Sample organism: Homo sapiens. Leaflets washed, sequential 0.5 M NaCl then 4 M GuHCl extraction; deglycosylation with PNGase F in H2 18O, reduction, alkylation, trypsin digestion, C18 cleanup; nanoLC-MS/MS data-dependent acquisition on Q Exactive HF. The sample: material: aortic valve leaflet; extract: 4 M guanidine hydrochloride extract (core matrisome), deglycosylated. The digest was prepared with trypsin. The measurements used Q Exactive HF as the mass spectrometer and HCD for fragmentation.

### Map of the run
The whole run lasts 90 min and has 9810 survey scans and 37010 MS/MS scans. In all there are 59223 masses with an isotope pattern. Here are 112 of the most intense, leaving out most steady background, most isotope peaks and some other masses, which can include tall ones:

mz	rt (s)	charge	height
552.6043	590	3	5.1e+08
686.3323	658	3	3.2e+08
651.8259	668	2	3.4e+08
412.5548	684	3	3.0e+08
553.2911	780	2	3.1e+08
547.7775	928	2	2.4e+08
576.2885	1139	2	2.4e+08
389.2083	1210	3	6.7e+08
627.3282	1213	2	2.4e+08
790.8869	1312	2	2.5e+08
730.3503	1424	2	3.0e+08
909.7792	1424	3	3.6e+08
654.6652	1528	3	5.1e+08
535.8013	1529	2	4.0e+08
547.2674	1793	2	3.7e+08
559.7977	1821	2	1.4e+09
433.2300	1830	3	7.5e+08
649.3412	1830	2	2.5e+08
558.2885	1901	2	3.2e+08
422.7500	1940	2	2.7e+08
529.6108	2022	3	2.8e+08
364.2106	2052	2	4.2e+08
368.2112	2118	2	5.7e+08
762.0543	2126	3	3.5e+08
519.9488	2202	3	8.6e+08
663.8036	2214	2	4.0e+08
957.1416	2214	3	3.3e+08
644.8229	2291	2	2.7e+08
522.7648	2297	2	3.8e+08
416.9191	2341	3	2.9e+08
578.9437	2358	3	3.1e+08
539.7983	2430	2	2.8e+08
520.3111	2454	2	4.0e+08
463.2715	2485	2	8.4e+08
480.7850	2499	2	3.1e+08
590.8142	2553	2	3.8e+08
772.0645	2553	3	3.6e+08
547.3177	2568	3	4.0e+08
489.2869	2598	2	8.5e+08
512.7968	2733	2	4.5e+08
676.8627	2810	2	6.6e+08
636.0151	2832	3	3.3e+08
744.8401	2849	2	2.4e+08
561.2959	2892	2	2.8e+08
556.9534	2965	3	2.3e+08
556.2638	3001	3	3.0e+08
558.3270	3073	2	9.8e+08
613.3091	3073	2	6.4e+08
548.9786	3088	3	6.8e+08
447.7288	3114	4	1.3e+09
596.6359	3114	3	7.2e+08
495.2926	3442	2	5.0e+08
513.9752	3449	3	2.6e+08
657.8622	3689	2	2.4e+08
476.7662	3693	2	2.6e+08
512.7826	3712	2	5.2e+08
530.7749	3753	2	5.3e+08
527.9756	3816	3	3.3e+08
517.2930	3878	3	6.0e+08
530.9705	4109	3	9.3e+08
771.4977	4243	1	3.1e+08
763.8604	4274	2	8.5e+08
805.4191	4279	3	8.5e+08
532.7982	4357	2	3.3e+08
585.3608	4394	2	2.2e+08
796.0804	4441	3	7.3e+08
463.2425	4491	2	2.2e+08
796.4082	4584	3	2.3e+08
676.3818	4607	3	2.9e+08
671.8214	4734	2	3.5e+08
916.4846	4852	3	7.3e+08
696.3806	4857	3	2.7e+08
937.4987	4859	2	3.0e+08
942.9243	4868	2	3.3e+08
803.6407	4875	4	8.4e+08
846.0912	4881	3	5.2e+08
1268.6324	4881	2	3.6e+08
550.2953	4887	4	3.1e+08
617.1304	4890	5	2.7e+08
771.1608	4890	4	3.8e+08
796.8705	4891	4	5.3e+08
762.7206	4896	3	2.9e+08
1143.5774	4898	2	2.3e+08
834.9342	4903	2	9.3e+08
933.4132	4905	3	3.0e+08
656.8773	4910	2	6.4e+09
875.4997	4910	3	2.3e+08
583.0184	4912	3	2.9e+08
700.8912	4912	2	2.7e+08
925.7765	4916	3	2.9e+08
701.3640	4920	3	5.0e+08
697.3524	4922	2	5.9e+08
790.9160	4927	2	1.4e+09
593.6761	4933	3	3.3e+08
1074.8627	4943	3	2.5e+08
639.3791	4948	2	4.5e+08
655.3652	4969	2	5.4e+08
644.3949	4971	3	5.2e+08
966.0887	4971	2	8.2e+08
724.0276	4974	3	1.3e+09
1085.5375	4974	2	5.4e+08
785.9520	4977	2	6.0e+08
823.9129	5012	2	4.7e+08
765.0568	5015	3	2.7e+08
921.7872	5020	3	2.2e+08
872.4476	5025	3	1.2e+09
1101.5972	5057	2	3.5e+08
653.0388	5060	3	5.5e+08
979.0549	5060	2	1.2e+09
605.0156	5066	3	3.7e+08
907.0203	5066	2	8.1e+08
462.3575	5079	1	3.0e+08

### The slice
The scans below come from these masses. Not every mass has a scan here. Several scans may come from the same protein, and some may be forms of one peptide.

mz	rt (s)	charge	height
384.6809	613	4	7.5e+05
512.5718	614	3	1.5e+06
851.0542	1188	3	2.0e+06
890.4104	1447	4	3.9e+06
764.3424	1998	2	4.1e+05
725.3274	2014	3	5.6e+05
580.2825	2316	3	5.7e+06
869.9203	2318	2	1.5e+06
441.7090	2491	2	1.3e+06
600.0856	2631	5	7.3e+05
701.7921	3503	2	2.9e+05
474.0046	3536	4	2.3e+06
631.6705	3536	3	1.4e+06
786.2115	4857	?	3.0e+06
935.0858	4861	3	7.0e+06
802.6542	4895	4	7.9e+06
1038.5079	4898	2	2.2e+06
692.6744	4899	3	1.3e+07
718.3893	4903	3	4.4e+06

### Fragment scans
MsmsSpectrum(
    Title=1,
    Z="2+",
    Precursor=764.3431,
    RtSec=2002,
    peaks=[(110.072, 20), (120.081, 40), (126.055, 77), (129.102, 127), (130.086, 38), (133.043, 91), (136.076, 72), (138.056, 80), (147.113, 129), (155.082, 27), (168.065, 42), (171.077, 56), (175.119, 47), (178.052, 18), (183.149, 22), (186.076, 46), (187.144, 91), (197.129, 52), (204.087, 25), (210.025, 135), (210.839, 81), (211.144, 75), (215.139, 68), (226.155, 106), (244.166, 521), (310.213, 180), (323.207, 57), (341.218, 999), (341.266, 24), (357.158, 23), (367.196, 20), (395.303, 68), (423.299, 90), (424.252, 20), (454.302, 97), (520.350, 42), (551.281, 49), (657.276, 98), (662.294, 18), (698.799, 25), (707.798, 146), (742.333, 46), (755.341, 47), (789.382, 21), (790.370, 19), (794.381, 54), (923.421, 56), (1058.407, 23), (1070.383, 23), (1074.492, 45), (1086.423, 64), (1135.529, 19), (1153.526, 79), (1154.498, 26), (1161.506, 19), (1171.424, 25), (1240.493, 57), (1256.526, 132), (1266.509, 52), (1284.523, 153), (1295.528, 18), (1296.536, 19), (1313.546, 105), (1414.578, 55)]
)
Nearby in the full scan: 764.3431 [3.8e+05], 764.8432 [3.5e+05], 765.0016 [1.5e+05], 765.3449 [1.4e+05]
Ranked matches: unknown

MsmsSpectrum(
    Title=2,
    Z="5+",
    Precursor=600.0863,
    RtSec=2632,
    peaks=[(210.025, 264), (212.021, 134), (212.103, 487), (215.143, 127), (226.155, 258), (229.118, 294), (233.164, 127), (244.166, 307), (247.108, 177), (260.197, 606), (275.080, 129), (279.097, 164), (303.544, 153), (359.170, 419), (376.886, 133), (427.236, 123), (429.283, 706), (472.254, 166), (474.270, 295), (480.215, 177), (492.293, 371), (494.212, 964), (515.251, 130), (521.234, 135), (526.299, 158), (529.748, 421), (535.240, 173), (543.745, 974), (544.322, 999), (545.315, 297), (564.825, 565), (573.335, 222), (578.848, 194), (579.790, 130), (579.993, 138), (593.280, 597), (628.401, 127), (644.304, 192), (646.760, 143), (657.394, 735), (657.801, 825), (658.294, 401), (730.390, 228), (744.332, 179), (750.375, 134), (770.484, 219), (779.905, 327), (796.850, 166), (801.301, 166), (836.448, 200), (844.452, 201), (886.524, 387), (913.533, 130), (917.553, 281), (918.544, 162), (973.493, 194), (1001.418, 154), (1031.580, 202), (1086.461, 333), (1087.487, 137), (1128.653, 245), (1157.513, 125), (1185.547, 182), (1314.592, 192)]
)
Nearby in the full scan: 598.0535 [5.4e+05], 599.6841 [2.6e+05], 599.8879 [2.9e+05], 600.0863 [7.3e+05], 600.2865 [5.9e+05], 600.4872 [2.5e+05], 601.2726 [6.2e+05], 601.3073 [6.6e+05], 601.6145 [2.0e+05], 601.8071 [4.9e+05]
Ranked matches:
1) KEEYGHNEVVEYDC[Carbamidomethyl]NPNFIIN[Deamidated]GPKK isolated at M+2 - highly likely, 90%
Protein: Complement factor H-related protein 5 (CFHR5, Q9BXR6)
Fragment ions:
- 543.745: b9(2+)
- 494.212: b8(2+)
- 657.801: b11(2+)
- 657.394: y6
- 429.283: y4
- 593.280: b10(2+)
- 564.825: y10(2+)
- 212.103: internal-NP
- 359.170: internal-PNF
- 229.118: internal-EV
- 917.553: y8
- 226.155: internal-PK
- 1128.653: y10
- 770.484: y7
- 1031.580: y9
- 1314.592: b11
- 1185.547: b10
- 744.332: b6
- 535.240: b9-17(2+)
- 472.254: internal-PNFI
- 796.850: b13(2+)
- 279.097: internal-YD
- 750.375: y13-18(2+)
- 376.886: y10(3+)
- 275.080: internal-C[Carbamidomethyl]N
- 215.143: y4(2+)

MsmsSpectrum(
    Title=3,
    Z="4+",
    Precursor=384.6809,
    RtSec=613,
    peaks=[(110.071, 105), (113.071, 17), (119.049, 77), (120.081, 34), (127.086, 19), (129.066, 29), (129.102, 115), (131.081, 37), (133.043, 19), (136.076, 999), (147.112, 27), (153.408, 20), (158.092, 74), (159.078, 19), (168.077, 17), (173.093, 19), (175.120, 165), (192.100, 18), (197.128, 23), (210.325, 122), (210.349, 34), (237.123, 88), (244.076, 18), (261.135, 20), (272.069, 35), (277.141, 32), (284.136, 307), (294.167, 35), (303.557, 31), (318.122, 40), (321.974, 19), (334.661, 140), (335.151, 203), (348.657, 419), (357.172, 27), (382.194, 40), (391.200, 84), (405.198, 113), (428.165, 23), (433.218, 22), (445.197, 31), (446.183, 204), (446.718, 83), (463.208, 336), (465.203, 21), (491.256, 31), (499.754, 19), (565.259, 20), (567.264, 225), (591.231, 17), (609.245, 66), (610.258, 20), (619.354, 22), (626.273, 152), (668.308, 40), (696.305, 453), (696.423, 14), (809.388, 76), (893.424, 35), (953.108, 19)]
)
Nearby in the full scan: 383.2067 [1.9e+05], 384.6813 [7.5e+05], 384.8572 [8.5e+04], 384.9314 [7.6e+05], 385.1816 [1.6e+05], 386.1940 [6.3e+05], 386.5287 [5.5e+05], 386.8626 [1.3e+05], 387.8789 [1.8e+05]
Ranked matches:
1) HRTGDEITYQC[Carbamidomethyl]R - almost certain, 99%
Protein: Complement factor H (CFH, P08603)
Fragment ions:
- 136.076: Imm-Y
- 696.305: b6
- 348.657: b6(2+)
- 463.208: y3
- 284.136: b5(2+)
- 567.264: b5
- 446.183: y3-17
- 335.151: y2
- 175.120: y1
- 626.273: y4
- 405.198: b7(2+)
- 110.071: Imm-H
- 446.718: b8-18(2+)
- 809.388: b7
- 158.092: y1-17
- 609.245: y4-17
- 668.308: a6
- 318.122: y2-17
- 131.081: internal-TG-28
- 294.167: b2
- 277.141: b2-17
- 445.197: y3-18
- 133.043: Imm-C(cam)
- 159.078: internal-TG
- 168.077: y2(2+)

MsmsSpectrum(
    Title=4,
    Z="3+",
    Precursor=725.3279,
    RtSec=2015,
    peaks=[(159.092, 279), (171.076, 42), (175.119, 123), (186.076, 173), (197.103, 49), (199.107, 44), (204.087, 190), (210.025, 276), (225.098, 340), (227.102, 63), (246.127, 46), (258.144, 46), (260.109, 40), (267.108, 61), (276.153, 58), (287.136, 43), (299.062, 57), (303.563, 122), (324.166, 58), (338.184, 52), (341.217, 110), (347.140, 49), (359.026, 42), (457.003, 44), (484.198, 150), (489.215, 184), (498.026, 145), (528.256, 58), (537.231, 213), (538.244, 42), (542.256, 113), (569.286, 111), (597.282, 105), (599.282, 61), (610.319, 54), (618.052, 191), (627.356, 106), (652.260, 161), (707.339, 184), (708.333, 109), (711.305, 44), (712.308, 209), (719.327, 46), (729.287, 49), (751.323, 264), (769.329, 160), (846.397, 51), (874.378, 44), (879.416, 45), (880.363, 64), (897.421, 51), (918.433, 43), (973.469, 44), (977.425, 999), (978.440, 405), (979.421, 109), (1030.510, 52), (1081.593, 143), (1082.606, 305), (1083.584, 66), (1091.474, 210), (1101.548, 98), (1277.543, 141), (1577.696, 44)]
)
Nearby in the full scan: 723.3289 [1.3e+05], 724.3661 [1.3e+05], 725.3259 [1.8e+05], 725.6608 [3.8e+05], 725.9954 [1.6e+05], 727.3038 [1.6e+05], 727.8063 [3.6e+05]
Ranked matches:
1) HSVC[Carbamidomethyl]IN[Deamidated]GKWNPEVDC[Carbamidomethyl]TEK - almost certain, 99%
Protein: Complement factor H-related protein 5 (CFHR5, Q9BXR6)
Fragment ions:
- 977.425: y8
- 225.098: b2
- 159.092: Imm-W
- 751.323: y6
- 537.231: y4
- 1091.474: y9
- 712.308: b6
- 489.215: y8(2+)
- 652.260: y5
- 769.329: b7
- 484.198: b4
- 1277.543: y10
- 542.256: b9(2+)
- 569.286: a5
- 597.282: b5
- 880.363: y7
- 227.102: internal-PE
- 599.282: b10(2+)
- 276.153: y2
- 324.166: b3
- 897.421: b8
- 347.140: internal-SVC[Carbamidomethyl]
- 197.103: a2
- 719.327: precursor-18(3+)
- 258.144: y2-18
- 879.416: b8-18
- 199.107: internal-PE-28
- 1577.696: y13

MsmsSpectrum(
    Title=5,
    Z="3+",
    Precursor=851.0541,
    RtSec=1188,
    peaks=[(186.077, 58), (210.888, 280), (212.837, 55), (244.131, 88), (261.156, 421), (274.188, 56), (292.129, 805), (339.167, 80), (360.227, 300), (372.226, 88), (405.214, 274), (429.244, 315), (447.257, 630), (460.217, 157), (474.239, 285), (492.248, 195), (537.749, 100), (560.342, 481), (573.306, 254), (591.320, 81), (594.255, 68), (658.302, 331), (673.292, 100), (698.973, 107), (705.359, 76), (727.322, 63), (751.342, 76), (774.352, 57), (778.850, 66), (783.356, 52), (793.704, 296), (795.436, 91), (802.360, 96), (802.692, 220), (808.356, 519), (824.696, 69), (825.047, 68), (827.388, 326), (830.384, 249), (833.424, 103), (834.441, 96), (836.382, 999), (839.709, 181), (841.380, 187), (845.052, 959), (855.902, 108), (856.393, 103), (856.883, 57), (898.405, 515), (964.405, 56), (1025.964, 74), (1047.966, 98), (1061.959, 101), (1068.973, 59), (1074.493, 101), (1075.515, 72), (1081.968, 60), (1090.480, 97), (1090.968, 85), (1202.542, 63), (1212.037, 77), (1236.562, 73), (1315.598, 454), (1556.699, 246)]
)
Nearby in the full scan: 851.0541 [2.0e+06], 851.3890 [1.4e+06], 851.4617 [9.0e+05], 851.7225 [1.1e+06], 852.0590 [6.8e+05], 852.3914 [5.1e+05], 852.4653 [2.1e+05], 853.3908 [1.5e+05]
Ranked matches: unknown

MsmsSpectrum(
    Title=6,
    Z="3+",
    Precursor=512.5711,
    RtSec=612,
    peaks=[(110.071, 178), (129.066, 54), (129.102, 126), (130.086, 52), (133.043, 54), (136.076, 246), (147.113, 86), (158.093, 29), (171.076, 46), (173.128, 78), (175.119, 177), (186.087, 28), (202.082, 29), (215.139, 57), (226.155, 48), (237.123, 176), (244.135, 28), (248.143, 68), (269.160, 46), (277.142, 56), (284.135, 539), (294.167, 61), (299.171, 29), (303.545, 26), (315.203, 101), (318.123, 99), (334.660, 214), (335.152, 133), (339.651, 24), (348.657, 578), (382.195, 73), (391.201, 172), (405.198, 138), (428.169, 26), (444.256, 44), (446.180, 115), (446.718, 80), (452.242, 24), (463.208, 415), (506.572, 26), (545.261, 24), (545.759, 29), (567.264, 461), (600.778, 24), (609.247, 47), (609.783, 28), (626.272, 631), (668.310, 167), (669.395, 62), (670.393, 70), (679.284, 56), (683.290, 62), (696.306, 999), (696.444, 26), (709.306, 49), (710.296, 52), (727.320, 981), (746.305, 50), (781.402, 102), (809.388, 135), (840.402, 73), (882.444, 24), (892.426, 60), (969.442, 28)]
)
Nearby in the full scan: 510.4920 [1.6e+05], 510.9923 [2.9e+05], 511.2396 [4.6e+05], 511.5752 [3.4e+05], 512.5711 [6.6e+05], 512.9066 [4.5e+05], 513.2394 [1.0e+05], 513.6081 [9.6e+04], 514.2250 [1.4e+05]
Same neutral mass as scan 3, at another charge and at about the same time. Shared peaks include scan 3's b6, b6(2+), b7, b7(2+), y1, y2, y3 and y4.
Ranked matches:
1) HRTGDEITYQC[Carbamidomethyl]R - almost certain, 99%
Protein: Complement factor H (CFH, P08603)
Fragment ions:
- 696.306: b6
- 727.320: y5
- 626.272: y4
- 348.657: b6(2+)
- 284.135: b5(2+)
- 567.264: b5
- 463.208: y3
- 136.076: Imm-Y
- 110.071: Imm-H
- 175.119: y1
- 668.310: a6
- 405.198: b7(2+)
- 809.388: b7
- 335.152: y2
- 446.180: y3-17
- 318.123: y2-17
- 446.718: b8-18(2+)
- 840.402: y6
- 294.167: b2
- 892.426: b8-18
- 215.139: internal-IT
- 679.284: b6-17
- 277.142: b2-17
- 133.043: Imm-C(cam)
- 710.296: y5-17
- 709.306: y5-18
- 609.247: y4-17
- 158.093: y1-17
- 969.442: y7
- 506.572: precursor-18(3+)
- 339.651: b6-18(2+)

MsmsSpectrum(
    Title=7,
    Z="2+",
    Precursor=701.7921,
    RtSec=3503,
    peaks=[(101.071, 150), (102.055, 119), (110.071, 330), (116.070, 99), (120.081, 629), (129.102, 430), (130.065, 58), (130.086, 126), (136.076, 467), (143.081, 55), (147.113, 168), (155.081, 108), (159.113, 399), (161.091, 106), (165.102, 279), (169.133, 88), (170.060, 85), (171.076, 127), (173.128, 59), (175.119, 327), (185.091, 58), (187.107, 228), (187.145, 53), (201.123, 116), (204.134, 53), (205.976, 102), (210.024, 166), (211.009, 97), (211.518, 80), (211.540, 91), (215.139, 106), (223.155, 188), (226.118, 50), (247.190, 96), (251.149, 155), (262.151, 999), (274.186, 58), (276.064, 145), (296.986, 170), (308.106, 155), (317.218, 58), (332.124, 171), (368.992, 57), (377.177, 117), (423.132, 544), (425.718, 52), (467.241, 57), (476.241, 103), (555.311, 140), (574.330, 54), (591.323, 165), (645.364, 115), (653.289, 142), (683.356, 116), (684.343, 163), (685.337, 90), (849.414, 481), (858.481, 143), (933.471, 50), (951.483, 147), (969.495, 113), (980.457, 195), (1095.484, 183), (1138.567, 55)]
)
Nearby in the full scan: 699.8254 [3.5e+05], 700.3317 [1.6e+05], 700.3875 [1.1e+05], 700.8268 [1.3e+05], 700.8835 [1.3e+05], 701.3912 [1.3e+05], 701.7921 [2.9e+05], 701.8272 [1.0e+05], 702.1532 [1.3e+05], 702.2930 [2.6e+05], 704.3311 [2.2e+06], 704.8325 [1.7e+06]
Ranked matches:
1) FC[Carbamidomethyl]DMPVFEN[Deamidated]SR - almost certain, 99%
Protein: Complement factor H-related protein 4 (CFHR4, Q92496)
Fragment ions:
- 262.151: y2
- 120.081: Imm-F
- 423.132: b3
- 849.414: y7
- 175.119: y1
- 980.457: y8
- 1095.484: y9
- 308.106: b2
- 653.289: y5
- 102.055: Imm-E
- 377.177: y3

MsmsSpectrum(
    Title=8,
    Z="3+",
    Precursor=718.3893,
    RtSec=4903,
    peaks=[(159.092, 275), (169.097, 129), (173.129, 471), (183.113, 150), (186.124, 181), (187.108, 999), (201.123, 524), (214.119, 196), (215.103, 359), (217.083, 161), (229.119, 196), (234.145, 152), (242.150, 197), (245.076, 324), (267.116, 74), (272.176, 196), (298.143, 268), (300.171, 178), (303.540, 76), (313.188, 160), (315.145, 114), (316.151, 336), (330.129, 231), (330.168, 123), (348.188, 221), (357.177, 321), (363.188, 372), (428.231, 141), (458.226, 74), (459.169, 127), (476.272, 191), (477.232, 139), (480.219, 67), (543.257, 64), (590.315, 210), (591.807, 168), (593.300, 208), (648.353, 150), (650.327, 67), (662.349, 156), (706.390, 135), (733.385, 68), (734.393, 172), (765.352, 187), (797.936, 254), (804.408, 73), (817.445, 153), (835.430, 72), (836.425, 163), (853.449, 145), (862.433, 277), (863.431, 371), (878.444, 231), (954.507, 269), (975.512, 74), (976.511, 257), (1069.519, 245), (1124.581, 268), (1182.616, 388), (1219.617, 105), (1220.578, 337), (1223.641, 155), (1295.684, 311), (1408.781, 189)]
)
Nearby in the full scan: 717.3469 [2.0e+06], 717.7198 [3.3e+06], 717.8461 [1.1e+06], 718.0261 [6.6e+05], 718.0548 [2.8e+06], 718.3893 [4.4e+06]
Ranked matches:
1) SIQSGPLKISSVSEVM[Oxidation]KESK isolated at M+3 - less likely, 30%
Protein: MICOS complex subunit MIC60 (IMMT, Q16891), if the peptide is right
Fragment ions:
- 201.123: b2
- 173.129: a2
- 363.188: y3
- 734.393: y13(2+)
- 234.145: y2
- 183.113: b2-18
- 477.232: y8(2+)
- 975.512: y18(2+)

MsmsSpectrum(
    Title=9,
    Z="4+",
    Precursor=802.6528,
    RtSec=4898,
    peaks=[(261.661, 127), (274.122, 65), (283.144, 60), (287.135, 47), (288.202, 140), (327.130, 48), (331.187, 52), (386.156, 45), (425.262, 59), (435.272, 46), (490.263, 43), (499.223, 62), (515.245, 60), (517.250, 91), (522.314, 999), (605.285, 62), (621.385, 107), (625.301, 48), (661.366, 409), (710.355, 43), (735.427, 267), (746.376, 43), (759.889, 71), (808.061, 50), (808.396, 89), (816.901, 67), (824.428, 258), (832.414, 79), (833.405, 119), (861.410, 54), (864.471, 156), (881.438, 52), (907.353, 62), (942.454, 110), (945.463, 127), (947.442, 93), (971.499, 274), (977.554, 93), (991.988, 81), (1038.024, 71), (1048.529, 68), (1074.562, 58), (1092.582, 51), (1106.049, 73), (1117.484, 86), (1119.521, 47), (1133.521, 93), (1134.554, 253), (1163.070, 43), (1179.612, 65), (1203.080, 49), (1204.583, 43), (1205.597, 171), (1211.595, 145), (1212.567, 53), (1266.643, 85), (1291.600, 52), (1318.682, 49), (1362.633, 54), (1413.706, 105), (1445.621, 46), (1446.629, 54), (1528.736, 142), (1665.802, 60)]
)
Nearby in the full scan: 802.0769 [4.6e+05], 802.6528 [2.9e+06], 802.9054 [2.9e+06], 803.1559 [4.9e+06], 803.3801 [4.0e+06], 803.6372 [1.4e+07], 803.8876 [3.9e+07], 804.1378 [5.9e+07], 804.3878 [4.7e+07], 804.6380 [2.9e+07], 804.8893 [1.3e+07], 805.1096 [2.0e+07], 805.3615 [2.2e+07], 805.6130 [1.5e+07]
Ranked matches:
1) EGIHAQQKEPMIGVNQELAYFYPELFR - highly likely, 90%
Protein: Alpha-S1-casein (CSN1S1, P02662, Bos taurus), a common contaminant
Fragment ions:
- 661.366: y5
- 971.499: y7
- 824.428: y6
- 1134.554: y8
- 1205.597: y9
- 945.463: b17(2+)
- 808.396: b15-17(2+)
- 759.889: b14(2+)
- 331.187: y5(2+)
- 1318.682: y10
- 625.301: b11(2+)
- 435.272: y3
- 710.355: b13(2+)
- 746.376: b20(3+)

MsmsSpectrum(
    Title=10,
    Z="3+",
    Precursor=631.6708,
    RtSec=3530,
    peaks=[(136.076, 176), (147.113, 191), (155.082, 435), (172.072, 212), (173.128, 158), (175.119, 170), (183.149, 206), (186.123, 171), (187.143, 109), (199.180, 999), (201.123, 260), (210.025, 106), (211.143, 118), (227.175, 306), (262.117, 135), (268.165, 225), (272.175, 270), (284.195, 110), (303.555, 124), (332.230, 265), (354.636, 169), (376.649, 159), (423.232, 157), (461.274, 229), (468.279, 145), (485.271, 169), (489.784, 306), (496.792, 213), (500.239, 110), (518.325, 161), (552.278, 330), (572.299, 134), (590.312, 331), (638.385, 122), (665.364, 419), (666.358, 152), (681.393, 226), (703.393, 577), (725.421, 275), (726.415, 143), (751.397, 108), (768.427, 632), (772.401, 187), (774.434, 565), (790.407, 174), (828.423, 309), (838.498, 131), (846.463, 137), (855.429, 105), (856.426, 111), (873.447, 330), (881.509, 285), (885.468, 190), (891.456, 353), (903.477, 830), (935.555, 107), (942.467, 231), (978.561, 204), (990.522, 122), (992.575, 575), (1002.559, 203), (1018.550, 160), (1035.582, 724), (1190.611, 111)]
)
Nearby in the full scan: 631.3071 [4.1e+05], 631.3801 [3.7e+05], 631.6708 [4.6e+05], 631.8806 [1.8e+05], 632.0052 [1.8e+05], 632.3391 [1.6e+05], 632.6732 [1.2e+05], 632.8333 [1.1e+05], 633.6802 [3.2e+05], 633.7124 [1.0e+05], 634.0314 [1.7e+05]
Ranked matches:
1) KLQDFASTVEALEEGKK - almost certain, 99%
Protein: Myosin-11 (MYH11, P35749)
Fragment ions:
- 903.477: y8
- 703.393: y6
- 774.434: y7
- 891.456: b8
- 590.312: y5
- 873.447: b8-18
- 332.230: y3
- 461.274: y4
- 1002.559: y9
- 147.113: y1
- 885.468: y8-18
- 772.401: b7-18
- 790.407: b7
- 485.271: b4
- 572.299: y5-18
- 990.522: b9
- 1190.611: b11
Probable second peptide in the scan: GNFNYIEFTR, 2+, precursor 630.80. Ions: b2 172.072, y1 175.119, y3 423.232, y4 552.278, y5 665.364, y6 828.423, y7 942.467

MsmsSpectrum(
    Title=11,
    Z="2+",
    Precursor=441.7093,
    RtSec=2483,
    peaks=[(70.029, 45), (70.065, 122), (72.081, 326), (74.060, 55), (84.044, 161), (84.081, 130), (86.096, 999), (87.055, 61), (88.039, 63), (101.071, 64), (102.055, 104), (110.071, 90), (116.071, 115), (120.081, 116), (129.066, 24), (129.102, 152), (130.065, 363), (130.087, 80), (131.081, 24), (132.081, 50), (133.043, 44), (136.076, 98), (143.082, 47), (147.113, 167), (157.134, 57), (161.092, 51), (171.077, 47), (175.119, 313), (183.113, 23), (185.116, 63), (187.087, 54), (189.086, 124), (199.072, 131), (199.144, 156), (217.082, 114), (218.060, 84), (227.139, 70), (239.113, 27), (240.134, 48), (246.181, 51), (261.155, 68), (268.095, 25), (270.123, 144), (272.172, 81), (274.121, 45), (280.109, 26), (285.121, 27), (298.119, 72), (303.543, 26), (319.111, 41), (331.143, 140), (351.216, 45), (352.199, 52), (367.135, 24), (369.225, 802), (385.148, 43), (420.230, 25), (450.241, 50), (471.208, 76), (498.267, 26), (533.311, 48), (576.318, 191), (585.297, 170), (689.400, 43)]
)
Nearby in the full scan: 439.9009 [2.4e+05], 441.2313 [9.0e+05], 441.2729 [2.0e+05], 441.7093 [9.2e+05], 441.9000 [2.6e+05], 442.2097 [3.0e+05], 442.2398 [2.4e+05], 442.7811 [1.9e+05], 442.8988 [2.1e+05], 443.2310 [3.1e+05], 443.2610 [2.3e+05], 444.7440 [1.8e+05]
Ranked matches:
1) [Gln->pyro-Glu]-QWSEPPR - almost certain, 99%
Protein: Complement factor H-related protein 5 (CFHR5, Q9BXR6)
Fragment ions:
- 369.225: y3
- 175.119: y1
- 585.297: y5
- 84.044: a1
- 270.123: a2
- 70.065: Imm-P
- 102.055: Imm-E
- 272.172: y2
- 298.119: b2
- 101.071: Imm-Q
- 352.199: y3-17
- 351.216: y3-18
- 385.148: b3
- 280.109: b2-18
- 498.267: y4

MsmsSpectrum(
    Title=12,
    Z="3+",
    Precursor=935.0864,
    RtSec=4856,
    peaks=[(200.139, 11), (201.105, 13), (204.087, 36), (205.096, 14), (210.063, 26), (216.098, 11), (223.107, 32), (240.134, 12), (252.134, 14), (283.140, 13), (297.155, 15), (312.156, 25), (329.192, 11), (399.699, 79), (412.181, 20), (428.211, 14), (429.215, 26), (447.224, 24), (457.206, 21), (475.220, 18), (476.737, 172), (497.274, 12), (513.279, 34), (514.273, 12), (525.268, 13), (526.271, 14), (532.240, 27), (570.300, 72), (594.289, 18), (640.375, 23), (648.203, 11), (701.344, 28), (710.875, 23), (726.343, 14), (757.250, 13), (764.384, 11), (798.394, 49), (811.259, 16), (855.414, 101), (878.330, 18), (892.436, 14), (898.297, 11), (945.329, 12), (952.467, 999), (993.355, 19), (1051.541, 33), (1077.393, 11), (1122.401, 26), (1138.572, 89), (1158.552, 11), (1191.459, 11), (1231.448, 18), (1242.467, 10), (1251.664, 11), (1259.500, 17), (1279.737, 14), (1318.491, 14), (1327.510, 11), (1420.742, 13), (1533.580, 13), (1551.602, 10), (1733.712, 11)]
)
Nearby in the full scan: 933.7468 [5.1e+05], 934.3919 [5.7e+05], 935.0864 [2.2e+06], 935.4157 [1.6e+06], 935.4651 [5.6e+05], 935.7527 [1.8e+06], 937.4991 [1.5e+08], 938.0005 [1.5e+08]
Ranked matches: unknown

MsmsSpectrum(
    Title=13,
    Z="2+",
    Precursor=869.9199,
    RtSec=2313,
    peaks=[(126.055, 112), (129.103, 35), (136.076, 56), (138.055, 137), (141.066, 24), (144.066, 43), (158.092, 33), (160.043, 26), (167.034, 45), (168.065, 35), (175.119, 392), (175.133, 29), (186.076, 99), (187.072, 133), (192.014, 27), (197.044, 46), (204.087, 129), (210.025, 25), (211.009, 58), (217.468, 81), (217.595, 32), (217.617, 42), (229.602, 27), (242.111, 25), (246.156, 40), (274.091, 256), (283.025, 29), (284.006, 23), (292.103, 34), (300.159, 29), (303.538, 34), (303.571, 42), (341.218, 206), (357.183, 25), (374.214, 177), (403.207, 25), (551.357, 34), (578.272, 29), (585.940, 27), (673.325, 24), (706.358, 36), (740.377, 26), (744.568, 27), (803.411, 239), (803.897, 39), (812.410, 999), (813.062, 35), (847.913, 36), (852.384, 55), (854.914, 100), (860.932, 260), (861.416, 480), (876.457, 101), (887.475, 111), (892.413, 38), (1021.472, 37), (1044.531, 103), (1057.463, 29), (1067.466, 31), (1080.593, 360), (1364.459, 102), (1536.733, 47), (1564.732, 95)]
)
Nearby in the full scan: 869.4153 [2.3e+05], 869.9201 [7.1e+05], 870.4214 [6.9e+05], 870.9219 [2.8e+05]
Ranked matches:
1) DALSSVQESQVAQQAR plus a sodium ion in place of a proton (+21.982 Da), site not determined - highly likely, 90%
Protein: Apolipoprotein C-III (APOC3, P02656)
Fragment ions:
- 812.410: y15(2+)
- 861.416: precursor-17(2+)
- 175.119: y1
- 803.411: y15-18(2+)
- 374.214: y3
- 187.072: b2
- 887.475: y8
- 1564.732: b15
- 852.384: b8
- 1536.733: a15
- 246.156: y2
- 803.897: y15-17(2+)
- 1021.472: y9-17
- 158.092: y1-17
- 1067.466: b10
- 300.159: b3
- 357.183: y3-17

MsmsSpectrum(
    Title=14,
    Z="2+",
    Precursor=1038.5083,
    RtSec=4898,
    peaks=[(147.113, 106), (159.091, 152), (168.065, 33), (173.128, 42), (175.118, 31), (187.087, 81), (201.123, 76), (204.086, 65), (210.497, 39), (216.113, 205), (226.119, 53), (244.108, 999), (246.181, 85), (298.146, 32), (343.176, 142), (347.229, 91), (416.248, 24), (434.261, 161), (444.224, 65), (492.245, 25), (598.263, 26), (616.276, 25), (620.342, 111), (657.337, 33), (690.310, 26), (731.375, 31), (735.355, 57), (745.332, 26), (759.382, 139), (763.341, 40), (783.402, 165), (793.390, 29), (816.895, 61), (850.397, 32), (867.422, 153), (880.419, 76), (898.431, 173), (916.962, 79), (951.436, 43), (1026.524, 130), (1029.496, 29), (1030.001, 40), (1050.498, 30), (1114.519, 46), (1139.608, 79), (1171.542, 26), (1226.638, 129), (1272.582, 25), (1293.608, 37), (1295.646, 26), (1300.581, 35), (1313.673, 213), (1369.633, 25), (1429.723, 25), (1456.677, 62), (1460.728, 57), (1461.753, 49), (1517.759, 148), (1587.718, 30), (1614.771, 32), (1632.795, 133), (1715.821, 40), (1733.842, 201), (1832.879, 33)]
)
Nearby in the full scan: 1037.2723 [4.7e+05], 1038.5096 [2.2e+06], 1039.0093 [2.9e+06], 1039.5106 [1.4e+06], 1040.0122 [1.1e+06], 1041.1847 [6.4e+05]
Ranked matches:
1) GWVTDGFSSLKDYWSTVK - almost certain, 99%
Protein: Apolipoprotein C-III (APOC3, P02656)
Fragment ions:
- 244.108: b2
- 1313.673: y11
- 216.113: a2
- 1733.842: y15
- 898.431: y7
- 783.402: y6
- 434.261: y4
- 867.422: y15(2+)
- 159.091: Imm-W
- 1517.759: y13
- 343.176: b3
- 759.382: y13(2+)
- 1632.795: y14
- 1026.524: y8
- 1226.638: y10
- 620.342: y5
- 147.113: y1
- 347.229: y3
- 246.181: y2
- 1139.608: y9
- 916.962: y16(2+)
- 880.419: y7-18
- 201.123: internal-VT
- 444.224: b4
- 1456.677: b13
- 816.895: y14(2+)
- 1460.728: y12
- 173.128: internal-VT-28
- 1030.001: precursor-17(2+)
- 1715.821: y15-18
- 763.341: b7
- 1293.608: b12
- 657.337: y11(2+)
- 1614.771: y14-18
- 1050.498: b10
- 1029.496: precursor-18(2+)
- 745.332: b7-18
- 598.263: b6-18
- 616.276: b6
- 416.248: y4-18

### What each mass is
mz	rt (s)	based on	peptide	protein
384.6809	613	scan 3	HRTGDEITYQC[Carbamidomethyl]R	CFH
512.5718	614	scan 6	HRTGDEITYQC[Carbamidomethyl]R	CFH
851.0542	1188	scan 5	unlabelled	-
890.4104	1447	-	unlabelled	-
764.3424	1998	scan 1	unlabelled	-
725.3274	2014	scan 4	HSVC[Carbamidomethyl]IN[Deamidated]GKWNPEVDC[Carbamidomethyl]TEK	CFHR5
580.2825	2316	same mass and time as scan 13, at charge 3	DALSSVQESQVAQQAR with a sodium ion in place of a proton (+21.982 Da) (unlocalised)	APOC3
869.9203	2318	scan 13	DALSSVQESQVAQQAR and a sodium ion in place of a proton (+21.982 Da), position not fixed by the fragments	APOC3
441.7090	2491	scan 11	[Gln->pyro-Glu]-QWSEPPR	CFHR5
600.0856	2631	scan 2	KEEYGHNEVVEYDC[Carbamidomethyl]NPNFIIN[Deamidated]GPKK isolated at M+2	CFHR5
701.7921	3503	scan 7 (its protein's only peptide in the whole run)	FC[Carbamidomethyl]DMPVFEN[Deamidated]SR	CFHR4 (rests on one peptide)
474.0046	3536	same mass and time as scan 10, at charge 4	KLQDFASTVEALEEGKK	MYH11
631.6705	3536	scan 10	KLQDFASTVEALEEGKK	MYH11
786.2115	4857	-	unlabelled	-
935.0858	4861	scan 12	unlabelled	-
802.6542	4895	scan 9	EGIHAQQKEPMIGVNQELAYFYPELFR	CSN1S1 of Bos taurus, a contaminant
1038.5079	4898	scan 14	GWVTDGFSSLKDYWSTVK	APOC3
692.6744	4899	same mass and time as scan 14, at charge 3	GWVTDGFSSLKDYWSTVK	APOC3
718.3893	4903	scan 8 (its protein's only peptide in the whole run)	SIQSGPLKISSVSEVM[Oxidation]KESK isolated at M+3 (only a guess)	IMMT, if the peptide is right (rests on one peptide)

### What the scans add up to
- Scans 2, 4 and 11: 3 peptides of Complement factor H-related protein 5 (CFHR5, Q9BXR6). These scans cover residues 224-248, 367-384 and 496-502 of its 569 residues.
- Scans 13 and 14: 2 peptides of Apolipoprotein C-III (APOC3, P02656). These scans cover residues 45-78 of its 99 residues.